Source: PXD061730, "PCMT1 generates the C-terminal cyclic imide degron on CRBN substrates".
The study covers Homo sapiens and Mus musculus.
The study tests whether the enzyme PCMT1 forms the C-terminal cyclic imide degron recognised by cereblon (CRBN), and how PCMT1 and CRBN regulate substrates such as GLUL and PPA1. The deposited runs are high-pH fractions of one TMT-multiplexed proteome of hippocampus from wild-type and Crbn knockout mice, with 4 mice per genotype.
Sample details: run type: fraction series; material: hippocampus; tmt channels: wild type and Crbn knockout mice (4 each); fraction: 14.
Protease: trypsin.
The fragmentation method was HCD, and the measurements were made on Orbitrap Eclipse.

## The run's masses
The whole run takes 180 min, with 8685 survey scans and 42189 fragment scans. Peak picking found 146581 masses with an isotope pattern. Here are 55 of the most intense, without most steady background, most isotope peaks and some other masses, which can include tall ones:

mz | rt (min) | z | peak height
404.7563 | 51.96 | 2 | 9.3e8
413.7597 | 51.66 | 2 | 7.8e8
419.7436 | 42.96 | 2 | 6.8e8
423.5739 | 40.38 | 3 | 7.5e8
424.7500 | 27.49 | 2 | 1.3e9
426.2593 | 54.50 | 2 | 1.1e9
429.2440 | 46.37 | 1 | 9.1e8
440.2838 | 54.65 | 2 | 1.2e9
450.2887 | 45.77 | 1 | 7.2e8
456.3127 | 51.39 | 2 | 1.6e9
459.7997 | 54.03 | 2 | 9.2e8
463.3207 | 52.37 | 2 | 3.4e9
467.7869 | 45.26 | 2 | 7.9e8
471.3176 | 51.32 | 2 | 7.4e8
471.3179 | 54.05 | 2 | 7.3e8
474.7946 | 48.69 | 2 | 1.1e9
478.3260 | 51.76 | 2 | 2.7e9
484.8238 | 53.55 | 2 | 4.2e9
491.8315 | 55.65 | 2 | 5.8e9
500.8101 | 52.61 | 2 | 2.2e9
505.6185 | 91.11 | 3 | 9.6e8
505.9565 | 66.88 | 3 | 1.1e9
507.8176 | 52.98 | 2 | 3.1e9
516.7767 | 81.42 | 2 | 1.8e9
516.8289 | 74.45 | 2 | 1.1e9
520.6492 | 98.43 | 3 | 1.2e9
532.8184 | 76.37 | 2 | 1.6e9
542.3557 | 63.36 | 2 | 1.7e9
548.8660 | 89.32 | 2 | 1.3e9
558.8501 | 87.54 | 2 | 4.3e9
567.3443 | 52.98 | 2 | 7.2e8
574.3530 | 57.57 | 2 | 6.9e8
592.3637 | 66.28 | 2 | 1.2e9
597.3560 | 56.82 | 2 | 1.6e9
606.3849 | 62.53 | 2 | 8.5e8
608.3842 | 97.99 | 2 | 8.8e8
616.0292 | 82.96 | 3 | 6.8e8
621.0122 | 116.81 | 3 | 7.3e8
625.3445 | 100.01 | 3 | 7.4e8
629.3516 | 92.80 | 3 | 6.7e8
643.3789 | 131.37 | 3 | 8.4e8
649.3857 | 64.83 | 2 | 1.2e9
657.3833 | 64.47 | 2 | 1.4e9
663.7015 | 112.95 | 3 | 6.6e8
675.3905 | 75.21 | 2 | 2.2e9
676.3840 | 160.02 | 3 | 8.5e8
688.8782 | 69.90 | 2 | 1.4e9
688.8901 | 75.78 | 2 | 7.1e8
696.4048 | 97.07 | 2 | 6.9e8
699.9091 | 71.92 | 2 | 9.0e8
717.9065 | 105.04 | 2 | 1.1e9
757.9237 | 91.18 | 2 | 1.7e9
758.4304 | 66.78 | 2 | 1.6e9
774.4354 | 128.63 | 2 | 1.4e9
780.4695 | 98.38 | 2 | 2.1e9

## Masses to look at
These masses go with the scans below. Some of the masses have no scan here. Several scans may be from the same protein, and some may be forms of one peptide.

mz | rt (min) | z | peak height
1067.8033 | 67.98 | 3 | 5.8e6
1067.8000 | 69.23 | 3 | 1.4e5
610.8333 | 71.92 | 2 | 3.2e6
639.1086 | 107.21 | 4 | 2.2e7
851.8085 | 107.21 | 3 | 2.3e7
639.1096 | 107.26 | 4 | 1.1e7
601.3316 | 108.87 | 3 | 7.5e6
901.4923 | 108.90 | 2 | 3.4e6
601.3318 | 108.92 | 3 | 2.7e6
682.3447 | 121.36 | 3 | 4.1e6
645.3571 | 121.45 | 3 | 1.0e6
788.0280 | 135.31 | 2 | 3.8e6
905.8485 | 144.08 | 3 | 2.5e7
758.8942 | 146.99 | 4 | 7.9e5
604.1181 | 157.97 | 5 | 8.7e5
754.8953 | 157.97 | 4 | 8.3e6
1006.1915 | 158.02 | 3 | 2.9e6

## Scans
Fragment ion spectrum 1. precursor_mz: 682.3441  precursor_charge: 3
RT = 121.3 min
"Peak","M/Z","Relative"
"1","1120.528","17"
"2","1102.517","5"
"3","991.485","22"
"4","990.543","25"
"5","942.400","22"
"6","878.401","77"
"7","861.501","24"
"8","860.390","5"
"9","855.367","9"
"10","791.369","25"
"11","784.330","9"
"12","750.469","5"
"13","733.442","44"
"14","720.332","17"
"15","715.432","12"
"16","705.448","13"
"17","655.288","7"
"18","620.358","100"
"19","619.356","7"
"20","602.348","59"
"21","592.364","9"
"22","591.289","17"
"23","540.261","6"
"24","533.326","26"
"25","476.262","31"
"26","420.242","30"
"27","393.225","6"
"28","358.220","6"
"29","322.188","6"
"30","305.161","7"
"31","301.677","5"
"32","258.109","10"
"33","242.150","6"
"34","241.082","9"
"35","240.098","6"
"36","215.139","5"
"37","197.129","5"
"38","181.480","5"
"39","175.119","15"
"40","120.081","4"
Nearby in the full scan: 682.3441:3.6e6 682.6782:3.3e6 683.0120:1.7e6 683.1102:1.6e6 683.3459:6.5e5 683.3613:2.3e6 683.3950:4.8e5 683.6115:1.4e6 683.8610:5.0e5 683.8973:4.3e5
Top candidate: [+304.2071]-DLSLQEISAEDM[+15.9949]AFR, probability 99%
Source protein: Ermin (Ermn, Q5EBJ4)
Fragment annotation:
* 175.119 = y1
* 322.188 = y2
* 393.225 = y3
* 540.261 = y4
* 655.288 = y5
* 784.330 = y6
* 855.367 = y7
* 942.400 = y8
* 420.242 = b1
* 533.326 = b2
* 620.358 = b3
* 733.442 = b4
* 861.501 = b5
* 990.543 = b6
* 305.161 = y2-NH3
* 476.262 = y4-CH4SO
* 591.289 = y5-CH4SO
* 720.332 = y6-CH4SO
* 791.369 = y7-CH4SO
* 878.401 = y8-CH4SO
* 991.485 = y9-CH4SO
* 1120.528 = y10-CH4SO
* 602.348 = b3-H2O
* 715.432 = b4-H2O
* 592.364 = a3
* 705.448 = a4
* 240.098 = int. QE-H2O
* 242.150 = int. LQ
* 258.109 = int. QE
* 120.081 = immonium F

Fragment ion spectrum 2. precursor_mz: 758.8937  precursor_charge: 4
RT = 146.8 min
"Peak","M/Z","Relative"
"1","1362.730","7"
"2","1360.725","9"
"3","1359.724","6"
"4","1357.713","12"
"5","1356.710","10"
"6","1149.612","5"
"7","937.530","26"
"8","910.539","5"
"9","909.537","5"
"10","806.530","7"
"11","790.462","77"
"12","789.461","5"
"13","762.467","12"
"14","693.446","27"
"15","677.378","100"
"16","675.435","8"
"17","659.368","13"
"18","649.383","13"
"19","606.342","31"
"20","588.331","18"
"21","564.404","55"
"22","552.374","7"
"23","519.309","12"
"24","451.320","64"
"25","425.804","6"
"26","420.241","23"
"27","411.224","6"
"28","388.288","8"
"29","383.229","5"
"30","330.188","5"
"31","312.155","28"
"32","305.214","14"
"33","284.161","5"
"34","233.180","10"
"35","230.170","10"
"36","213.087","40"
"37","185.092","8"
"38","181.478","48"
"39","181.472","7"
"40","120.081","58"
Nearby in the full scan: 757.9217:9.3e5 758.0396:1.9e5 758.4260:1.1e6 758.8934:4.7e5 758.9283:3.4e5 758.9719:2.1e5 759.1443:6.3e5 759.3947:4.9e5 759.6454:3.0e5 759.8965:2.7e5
Top candidate: [+304.2071]-DVSALFPDVVNC[+57.0215]M[+15.9949]QTDNLELK[+304.2071], probability 99%
Source protein: AP-1 complex subunit beta-1 (Ap1b1, O35643)
Fragment annotation:
* 451.320 = y1
* 564.404 = y2
* 693.446 = y3
* 806.530 = y4
* 420.241 = b1
* 519.309 = b2
* 606.342 = b3
* 677.378 = b4
* 790.462 = b5
* 937.530 = b6
* 1149.612 = b8
* 675.435 = y3-H2O
* 588.331 = b3-H2O
* 659.368 = b4-H2O
* 649.383 = a4
* 762.467 = a5
* 909.537 = a6
* 185.092 = int. PD-CO
* 213.087 = int. PD
* 312.155 = int. PDV
* 411.224 = int. PDVV
* 120.081 = immonium F
* 305.214 = intact tag
* 910.539 = a6 iso1

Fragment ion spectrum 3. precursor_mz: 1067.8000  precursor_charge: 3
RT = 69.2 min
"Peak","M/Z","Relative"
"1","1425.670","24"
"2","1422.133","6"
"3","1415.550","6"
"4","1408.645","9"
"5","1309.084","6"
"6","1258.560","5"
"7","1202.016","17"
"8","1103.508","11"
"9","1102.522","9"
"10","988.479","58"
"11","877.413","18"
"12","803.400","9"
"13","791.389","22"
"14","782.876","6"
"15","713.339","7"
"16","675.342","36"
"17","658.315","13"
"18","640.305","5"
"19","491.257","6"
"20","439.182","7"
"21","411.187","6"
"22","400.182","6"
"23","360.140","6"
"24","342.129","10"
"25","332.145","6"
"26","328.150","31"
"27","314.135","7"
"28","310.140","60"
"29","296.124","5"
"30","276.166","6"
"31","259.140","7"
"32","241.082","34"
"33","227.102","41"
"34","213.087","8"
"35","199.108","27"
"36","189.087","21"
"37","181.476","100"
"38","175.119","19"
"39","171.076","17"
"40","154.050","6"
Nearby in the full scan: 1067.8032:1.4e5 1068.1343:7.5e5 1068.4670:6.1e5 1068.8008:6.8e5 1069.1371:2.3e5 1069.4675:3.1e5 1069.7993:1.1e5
Top candidate: [+42.0106]-TDTPETLSGTEC[+57.0215]NGDRPPENGQQPSSQTR, probability 90%
Source protein: Ermin (Ermn, Q5EBJ4)
Fragment annotation:
* 175.119 = y1
* 276.166 = y2
* 491.257 = y4
* 675.342 = y6
* 803.400 = y7
* 988.479 = y9
* 1102.522 = y10
* 1425.670 = y13
* 713.339 = y13 2+
* 791.389 = y14 2+
* 877.413 = y16 2+
* 360.140 = b3
* 259.140 = y2-NH3
* 658.315 = y6-NH3
* 1408.645 = y13-NH3
* 782.876 = y14-NH3 2+
* 241.082 = b2-H2O
* 342.129 = b3-H2O
* 439.182 = b4-H2O
* 332.145 = a3
* 199.108 = int. TP
* 227.102 = int. PE
* 296.124 = int. DTP-H2O
* 310.140 = int. TPE-H2O
* 314.135 = int. DTP
* 328.150 = int. TPE
* 400.182 = int. QPSS

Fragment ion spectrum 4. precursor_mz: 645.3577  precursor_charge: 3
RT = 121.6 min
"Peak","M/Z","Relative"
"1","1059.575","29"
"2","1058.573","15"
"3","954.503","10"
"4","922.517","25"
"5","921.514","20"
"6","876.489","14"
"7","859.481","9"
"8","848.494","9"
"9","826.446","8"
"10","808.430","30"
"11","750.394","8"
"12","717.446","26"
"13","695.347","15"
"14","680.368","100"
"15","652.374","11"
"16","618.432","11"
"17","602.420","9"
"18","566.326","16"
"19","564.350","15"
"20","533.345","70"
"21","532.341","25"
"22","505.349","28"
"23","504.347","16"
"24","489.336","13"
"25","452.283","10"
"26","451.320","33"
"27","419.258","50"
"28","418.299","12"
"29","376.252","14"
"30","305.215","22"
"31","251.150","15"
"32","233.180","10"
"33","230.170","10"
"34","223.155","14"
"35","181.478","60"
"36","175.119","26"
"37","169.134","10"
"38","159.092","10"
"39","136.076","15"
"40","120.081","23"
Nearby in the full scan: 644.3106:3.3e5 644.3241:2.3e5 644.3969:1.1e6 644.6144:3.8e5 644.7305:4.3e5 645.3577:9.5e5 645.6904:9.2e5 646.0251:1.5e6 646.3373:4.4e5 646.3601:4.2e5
Top candidate: [+304.2071]-FGGNPVHLISNVYGR, probability 99%
Source protein: TAR DNA-binding protein 43 (Tardbp, Q8BLD4)
Fragment annotation:
* 175.119 = y1
* 695.347 = y6
* 808.430 = y7
* 921.514 = y8
* 1058.573 = y9
* 452.283 = b1
* 566.326 = b3
* 680.368 = b4
* 876.489 = b6
* 652.374 = a4
* 848.494 = a6
* 120.081 = immonium F
* 136.076 = immonium Y
* 305.215 = intact tag
Further peaks fit a co-eluting peptide: [+304.2071]-AILDHQQFDYIIR, charge 3, m/z 646.03; its peaks: b2 489.336, y4 564.350, b3 602.420, b4 717.446, y6 826.446, y7 954.503

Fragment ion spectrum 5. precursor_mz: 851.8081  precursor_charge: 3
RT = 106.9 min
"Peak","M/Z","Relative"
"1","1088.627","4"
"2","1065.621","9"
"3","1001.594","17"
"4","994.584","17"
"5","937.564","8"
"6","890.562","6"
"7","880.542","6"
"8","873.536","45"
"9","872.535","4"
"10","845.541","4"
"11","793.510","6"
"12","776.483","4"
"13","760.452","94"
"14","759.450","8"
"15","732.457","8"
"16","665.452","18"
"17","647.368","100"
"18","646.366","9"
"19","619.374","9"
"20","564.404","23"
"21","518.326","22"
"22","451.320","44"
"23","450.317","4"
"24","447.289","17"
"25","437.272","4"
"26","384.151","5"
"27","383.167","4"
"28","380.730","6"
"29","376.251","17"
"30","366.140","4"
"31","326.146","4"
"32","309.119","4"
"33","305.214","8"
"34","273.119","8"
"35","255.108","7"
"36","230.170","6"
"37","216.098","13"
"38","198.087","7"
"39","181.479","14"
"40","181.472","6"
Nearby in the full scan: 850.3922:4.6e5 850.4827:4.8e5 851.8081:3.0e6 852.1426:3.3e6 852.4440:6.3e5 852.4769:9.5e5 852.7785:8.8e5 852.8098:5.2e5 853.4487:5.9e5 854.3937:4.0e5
Top candidate: [+304.2071]-AAAELLQSQGSQAGGSQTLK[+304.2071], probability 99%
Source protein: Septin-6 (Septin6, Q9R1T4)
Fragment annotation:
* 451.320 = y1
* 564.404 = y2
* 665.452 = y3
* 793.510 = y4
* 880.542 = y5
* 937.564 = y6
* 994.584 = y7
* 1065.621 = y8
* 376.251 = b1
* 447.289 = b2
* 518.326 = b3
* 647.368 = b4
* 760.452 = b5
* 873.536 = b6
* 1001.594 = b7
* 1088.627 = b8
* 776.483 = y4-NH3
* 619.374 = a4
* 732.457 = a5
* 845.541 = a6
* 198.087 = int. QS-H2O
* 216.098 = int. QS
* 255.108 = int. SQG-H2O
* 273.119 = int. SQG
* 305.214 = intact tag

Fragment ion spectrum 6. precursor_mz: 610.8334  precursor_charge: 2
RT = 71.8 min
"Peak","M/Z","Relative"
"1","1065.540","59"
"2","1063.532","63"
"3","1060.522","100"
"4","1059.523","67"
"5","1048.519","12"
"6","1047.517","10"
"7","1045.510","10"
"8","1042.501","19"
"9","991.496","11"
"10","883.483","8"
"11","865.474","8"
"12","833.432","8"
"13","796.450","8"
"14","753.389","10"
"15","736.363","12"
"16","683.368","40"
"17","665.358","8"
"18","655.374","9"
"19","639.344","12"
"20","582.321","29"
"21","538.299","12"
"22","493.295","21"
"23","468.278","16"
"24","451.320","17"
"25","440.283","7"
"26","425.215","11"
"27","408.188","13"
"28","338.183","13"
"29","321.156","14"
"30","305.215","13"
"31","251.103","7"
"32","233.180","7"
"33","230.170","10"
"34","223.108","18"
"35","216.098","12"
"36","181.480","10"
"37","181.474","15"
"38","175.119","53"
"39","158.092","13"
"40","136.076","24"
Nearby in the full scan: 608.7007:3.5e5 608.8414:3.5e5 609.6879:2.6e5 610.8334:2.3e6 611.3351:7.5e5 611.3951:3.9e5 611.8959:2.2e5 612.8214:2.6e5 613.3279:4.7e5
Top candidate: [+304.2071]-YNTISYR, probability 99%
Source protein: Ermin (Ermn, Q5EBJ4)
Fragment annotation:
* 175.119 = y1
* 338.183 = y2
* 425.215 = y3
* 538.299 = y4
* 639.344 = y5
* 753.389 = y6
* 468.278 = b1
* 582.321 = b2
* 683.368 = b3
* 796.450 = b4
* 883.483 = b5
* 158.092 = y1-NH3
* 321.156 = y2-NH3
* 408.188 = y3-NH3
* 736.363 = y6-NH3
* 665.358 = b3-H2O
* 865.474 = b5-H2O
* 440.283 = a1
* 655.374 = a3
* 136.076 = immonium Y
* 305.215 = intact tag

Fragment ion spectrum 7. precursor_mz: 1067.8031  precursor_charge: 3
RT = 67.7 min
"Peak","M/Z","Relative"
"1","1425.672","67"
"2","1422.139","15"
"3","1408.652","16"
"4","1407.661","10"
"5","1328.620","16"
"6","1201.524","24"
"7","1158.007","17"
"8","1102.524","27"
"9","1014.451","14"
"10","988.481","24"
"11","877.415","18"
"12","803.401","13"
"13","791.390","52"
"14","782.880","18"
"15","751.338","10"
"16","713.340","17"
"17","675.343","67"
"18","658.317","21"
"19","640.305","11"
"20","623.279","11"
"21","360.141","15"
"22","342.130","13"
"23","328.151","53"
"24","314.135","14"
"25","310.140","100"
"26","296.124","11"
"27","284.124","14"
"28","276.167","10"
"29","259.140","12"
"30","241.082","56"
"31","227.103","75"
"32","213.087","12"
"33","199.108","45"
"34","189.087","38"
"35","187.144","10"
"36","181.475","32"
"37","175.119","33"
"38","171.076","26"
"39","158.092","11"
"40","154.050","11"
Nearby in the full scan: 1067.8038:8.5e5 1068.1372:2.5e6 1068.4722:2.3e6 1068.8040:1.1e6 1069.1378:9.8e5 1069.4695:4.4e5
The same precursor as scan 3, but 2 min earlier. Recurring here: that scan's y6, y7, y9, y10, y13, y13 2+, y14 2+ and y16 2+.
Top candidate: [+42.0106]-TDTPETLSGTEC[+57.0215]NGDRPPENGQQPSSQTR, probability 99%
Source protein: Ermin (Ermn, Q5EBJ4)
Fragment annotation:
* 175.119 = y1
* 276.167 = y2
* 675.343 = y6
* 803.401 = y7
* 988.481 = y9
* 1102.524 = y10
* 1328.620 = y12
* 1425.672 = y13
* 713.340 = y13 2+
* 791.390 = y14 2+
* 877.415 = y16 2+
* 1014.451 = y18 2+
* 1158.007 = y21 2+
* 1201.524 = y22 2+
* 360.141 = b3
* 158.092 = y1-NH3
* 259.140 = y2-NH3
* 658.317 = y6-NH3
* 1407.661 = y13-H2O
* 1408.652 = y13-NH3
* 782.880 = y14-NH3 2+
* 241.082 = b2-H2O
* 342.130 = b3-H2O
* 199.108 = int. TP
* 227.103 = int. PE
* 296.124 = int. DTP-H2O
* 310.140 = int. TPE-H2O
* 314.135 = int. DTP
* 328.151 = int. TPE
* 623.279 = int. PPENGQ

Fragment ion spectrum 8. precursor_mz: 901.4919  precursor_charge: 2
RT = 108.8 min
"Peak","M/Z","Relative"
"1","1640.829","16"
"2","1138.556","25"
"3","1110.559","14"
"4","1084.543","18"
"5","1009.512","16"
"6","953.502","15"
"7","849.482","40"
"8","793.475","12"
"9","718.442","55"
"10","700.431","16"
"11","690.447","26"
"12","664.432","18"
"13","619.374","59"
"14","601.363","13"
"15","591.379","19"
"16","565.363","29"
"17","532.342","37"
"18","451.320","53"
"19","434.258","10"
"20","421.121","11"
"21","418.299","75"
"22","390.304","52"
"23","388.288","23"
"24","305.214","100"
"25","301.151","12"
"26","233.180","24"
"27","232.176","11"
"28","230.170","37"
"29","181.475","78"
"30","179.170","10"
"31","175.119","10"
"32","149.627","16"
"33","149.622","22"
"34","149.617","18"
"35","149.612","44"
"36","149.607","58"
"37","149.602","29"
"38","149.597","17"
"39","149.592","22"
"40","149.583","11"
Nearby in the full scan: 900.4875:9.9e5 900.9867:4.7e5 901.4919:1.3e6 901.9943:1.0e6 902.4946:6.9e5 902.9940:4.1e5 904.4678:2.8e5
Top candidate: [+304.2071]-INSVMC[+57.0215]EVNK[+304.2071], probability 99%
Source protein: BAG family molecular chaperone regulator 5 (Bag5, Q8CI32)
Fragment annotation:
* 451.320 = y1
* 565.363 = y2
* 664.432 = y3
* 793.475 = y4
* 953.502 = y5
* 1084.543 = y6
* 418.299 = b1
* 532.342 = b2
* 619.374 = b3
* 718.442 = b4
* 849.482 = b5
* 1009.512 = b6
* 1138.556 = b7
* 601.363 = b3-H2O
* 700.431 = b4-H2O
* 390.304 = a1
* 591.379 = a3
* 690.447 = a4
* 1110.559 = a7
* 301.151 = int. NSV
* 421.121 = int. MC[+57.0215]E
* 305.214 = intact tag

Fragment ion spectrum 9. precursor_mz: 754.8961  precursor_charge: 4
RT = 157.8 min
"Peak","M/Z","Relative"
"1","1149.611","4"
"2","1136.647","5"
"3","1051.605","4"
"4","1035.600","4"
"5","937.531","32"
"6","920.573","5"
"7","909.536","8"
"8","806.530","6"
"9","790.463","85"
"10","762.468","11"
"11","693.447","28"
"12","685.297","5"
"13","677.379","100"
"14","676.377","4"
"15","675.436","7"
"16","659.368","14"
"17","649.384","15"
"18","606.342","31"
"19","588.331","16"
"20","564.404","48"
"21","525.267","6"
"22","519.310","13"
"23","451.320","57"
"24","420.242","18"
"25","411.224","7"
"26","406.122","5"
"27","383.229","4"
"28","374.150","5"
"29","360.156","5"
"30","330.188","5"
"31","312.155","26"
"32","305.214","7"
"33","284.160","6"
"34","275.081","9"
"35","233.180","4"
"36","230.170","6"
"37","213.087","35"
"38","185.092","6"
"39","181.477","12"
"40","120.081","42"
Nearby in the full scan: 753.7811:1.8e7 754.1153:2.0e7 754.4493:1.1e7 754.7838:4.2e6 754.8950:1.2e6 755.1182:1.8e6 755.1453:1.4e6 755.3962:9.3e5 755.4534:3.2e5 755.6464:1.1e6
Against scan 2, the neutral mass is about 15.99 Da lighter. Recurring here: scan 2's b4, b5, b6, b8, y1, y2, y3 and y4.
Top candidate: [+304.2071]-DVSALFPDVVNC[+57.0215]MQTDNLELK[+304.2071], probability 99%
Source protein: AP-1 complex subunit beta-1 (Ap1b1, O35643)
Fragment annotation:
* 451.320 = y1
* 564.404 = y2
* 693.447 = y3
* 806.530 = y4
* 920.573 = y5
* 1035.600 = y6
* 1136.647 = y7
* 420.242 = b1
* 519.310 = b2
* 606.342 = b3
* 677.379 = b4
* 790.463 = b5
* 937.531 = b6
* 1149.611 = b8
* 675.436 = y3-H2O
* 588.331 = b3-H2O
* 659.368 = b4-H2O
* 649.384 = a4
* 762.468 = a5
* 909.536 = a6
* 185.092 = int. PD-CO
* 213.087 = int. PD
* 275.081 = int. NC[+57.0215]
* 312.155 = int. PDV
* 360.156 = int. FPD
* 374.150 = int. VNC[+57.0215]
* 406.122 = int. NC[+57.0215]M
* 411.224 = int. PDVV
* 525.267 = int. PDVVN
* 685.297 = int. PDVVNC[+57.0215]
* 120.081 = immonium F
* 305.214 = intact tag

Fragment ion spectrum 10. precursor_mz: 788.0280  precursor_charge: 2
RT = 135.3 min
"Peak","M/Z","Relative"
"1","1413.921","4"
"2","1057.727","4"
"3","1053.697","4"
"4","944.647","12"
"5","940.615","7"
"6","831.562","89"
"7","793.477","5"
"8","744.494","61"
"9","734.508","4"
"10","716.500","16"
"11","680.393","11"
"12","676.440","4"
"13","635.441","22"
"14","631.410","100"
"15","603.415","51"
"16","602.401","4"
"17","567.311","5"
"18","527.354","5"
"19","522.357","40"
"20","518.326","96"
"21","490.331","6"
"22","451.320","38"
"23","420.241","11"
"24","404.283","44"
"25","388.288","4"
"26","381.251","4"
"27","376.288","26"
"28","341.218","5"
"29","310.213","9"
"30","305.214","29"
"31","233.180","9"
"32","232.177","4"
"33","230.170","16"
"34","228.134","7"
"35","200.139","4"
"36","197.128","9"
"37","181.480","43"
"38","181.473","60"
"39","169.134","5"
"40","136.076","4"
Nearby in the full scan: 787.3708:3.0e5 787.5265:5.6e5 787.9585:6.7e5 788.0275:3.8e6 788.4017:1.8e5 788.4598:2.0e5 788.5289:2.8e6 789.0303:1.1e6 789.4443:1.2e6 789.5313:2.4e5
Top candidate: [+304.2071]-VNIIPVIAK[+304.2071], probability 99%
Source protein: Septin-6 (Septin6, Q9R1T4) (or a close relative)
Fragment annotation:
* 451.320 = y1
* 522.357 = y2
* 635.441 = y3
* 734.508 = y4
* 831.562 = y5
* 944.647 = y6
* 1057.727 = y7
* 404.283 = b1
* 518.326 = b2
* 631.410 = b3
* 744.494 = b4
* 940.615 = b6
* 1053.697 = b7
* 716.500 = y4-H2O
* 376.288 = a1
* 490.331 = a2
* 603.415 = a3
* 169.134 = int. PV-CO
* 197.128 = int. PV
* 200.139 = int. NI-CO
* 228.134 = int. NI
* 310.213 = int. IPV
* 341.218 = int. NII
* 381.251 = int. PVIA
* 305.214 = intact tag

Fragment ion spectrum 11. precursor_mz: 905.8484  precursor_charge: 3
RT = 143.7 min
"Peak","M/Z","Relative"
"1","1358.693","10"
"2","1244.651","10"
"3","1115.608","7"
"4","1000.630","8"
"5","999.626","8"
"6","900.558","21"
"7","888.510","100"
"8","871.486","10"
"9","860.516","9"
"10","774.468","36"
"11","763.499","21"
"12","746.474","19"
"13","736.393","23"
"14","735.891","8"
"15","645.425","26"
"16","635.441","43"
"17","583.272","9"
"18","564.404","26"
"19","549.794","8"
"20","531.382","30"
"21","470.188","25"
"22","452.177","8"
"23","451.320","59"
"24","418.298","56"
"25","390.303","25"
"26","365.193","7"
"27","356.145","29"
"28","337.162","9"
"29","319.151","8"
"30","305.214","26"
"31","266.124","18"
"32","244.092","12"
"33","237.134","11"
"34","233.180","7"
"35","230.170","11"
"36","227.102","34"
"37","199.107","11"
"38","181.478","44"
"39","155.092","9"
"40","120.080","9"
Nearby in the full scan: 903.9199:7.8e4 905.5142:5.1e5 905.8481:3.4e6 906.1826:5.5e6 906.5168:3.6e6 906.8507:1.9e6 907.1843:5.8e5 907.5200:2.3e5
Top candidate: [+304.2071]-ILNENPEENLFVVHQAIK[+304.2071], probability 99%
Source protein: Ermin (Ermn, Q5EBJ4)
Fragment annotation:
* 451.320 = y1
* 564.404 = y2
* 635.441 = y3
* 763.499 = y4
* 900.558 = y5
* 999.626 = y6
* 418.298 = b1
* 531.382 = b2
* 645.425 = b3
* 774.468 = b4
* 888.510 = b5
* 746.474 = y4-NH3
* 871.486 = b5-NH3
* 390.303 = a1
* 860.516 = a5
* 199.107 = int. PE-CO
* 227.102 = int. PE
* 237.134 = int. VH
* 244.092 = int. NE
* 266.124 = int. HQ
* 337.162 = int. HQA
* 356.145 = int. PEE
* 365.193 = int. VHQ
* 470.188 = int. ENPE
* 583.272 = int. PEENL
* 120.080 = immonium F
* 305.214 = intact tag
* 1000.630 = y6 iso1

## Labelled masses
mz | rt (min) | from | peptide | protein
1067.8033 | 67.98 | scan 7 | [+42.0106]-TDTPETLSGTEC[+57.0215]NGDRPPENGQQPSSQTR | Ermn
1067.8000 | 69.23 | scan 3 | [+42.0106]-TDTPETLSGTEC[+57.0215]NGDRPPENGQQPSSQTR | Ermn
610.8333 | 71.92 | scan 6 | [+304.2071]-YNTISYR | Ermn
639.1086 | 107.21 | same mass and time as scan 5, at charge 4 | [+304.2071]-AAAELLQSQGSQAGGSQTLK[+304.2071] | Septin6
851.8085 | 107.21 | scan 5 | [+304.2071]-AAAELLQSQGSQAGGSQTLK[+304.2071] | Septin6
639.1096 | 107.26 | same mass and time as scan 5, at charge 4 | [+304.2071]-AAAELLQSQGSQAGGSQTLK[+304.2071] | Septin6
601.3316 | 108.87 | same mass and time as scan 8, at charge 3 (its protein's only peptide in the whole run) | [+304.2071]-INSVMC[+57.0215]EVNK[+304.2071] | Bag5 (rests on one peptide)
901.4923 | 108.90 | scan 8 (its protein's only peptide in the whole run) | [+304.2071]-INSVMC[+57.0215]EVNK[+304.2071] | Bag5 (rests on one peptide)
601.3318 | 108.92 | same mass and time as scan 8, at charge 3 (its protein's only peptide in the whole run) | [+304.2071]-INSVMC[+57.0215]EVNK[+304.2071] | Bag5 (rests on one peptide)
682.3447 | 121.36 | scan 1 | [+304.2071]-DLSLQEISAEDM[+15.9949]AFR | Ermn
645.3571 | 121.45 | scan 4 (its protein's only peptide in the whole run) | [+304.2071]-FGGNPVHLISNVYGR | Tardbp (rests on one peptide)
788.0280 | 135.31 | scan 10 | [+304.2071]-VNIIPVIAK[+304.2071] | Septin6 (or a close relative)
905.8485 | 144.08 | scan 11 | [+304.2071]-ILNENPEENLFVVHQAIK[+304.2071] | Ermn
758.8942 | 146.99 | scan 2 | [+304.2071]-DVSALFPDVVNC[+57.0215]M[+15.9949]QTDNLELK[+304.2071] | Ap1b1
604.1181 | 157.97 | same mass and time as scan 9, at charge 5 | [+304.2071]-DVSALFPDVVNC[+57.0215]MQTDNLELK[+304.2071] | Ap1b1
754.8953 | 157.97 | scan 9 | [+304.2071]-DVSALFPDVVNC[+57.0215]MQTDNLELK[+304.2071] | Ap1b1
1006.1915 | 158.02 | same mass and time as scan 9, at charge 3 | [+304.2071]-DVSALFPDVVNC[+57.0215]MQTDNLELK[+304.2071] | Ap1b1

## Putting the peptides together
- Scans 1, 3, 6, 7 and 11: 4 peptides of Ermin (Ermn, Q5EBJ4). These scans cover residues 2-30, 78-110 and 255-261 of its 281 residues.
- Scans 5 and 10: 2 peptides of Septin-6 (Septin6, Q9R1T4). These scans cover residues 177-185 and 401-420 of its 434 residues. 1 of the peptides could also come from a close relative.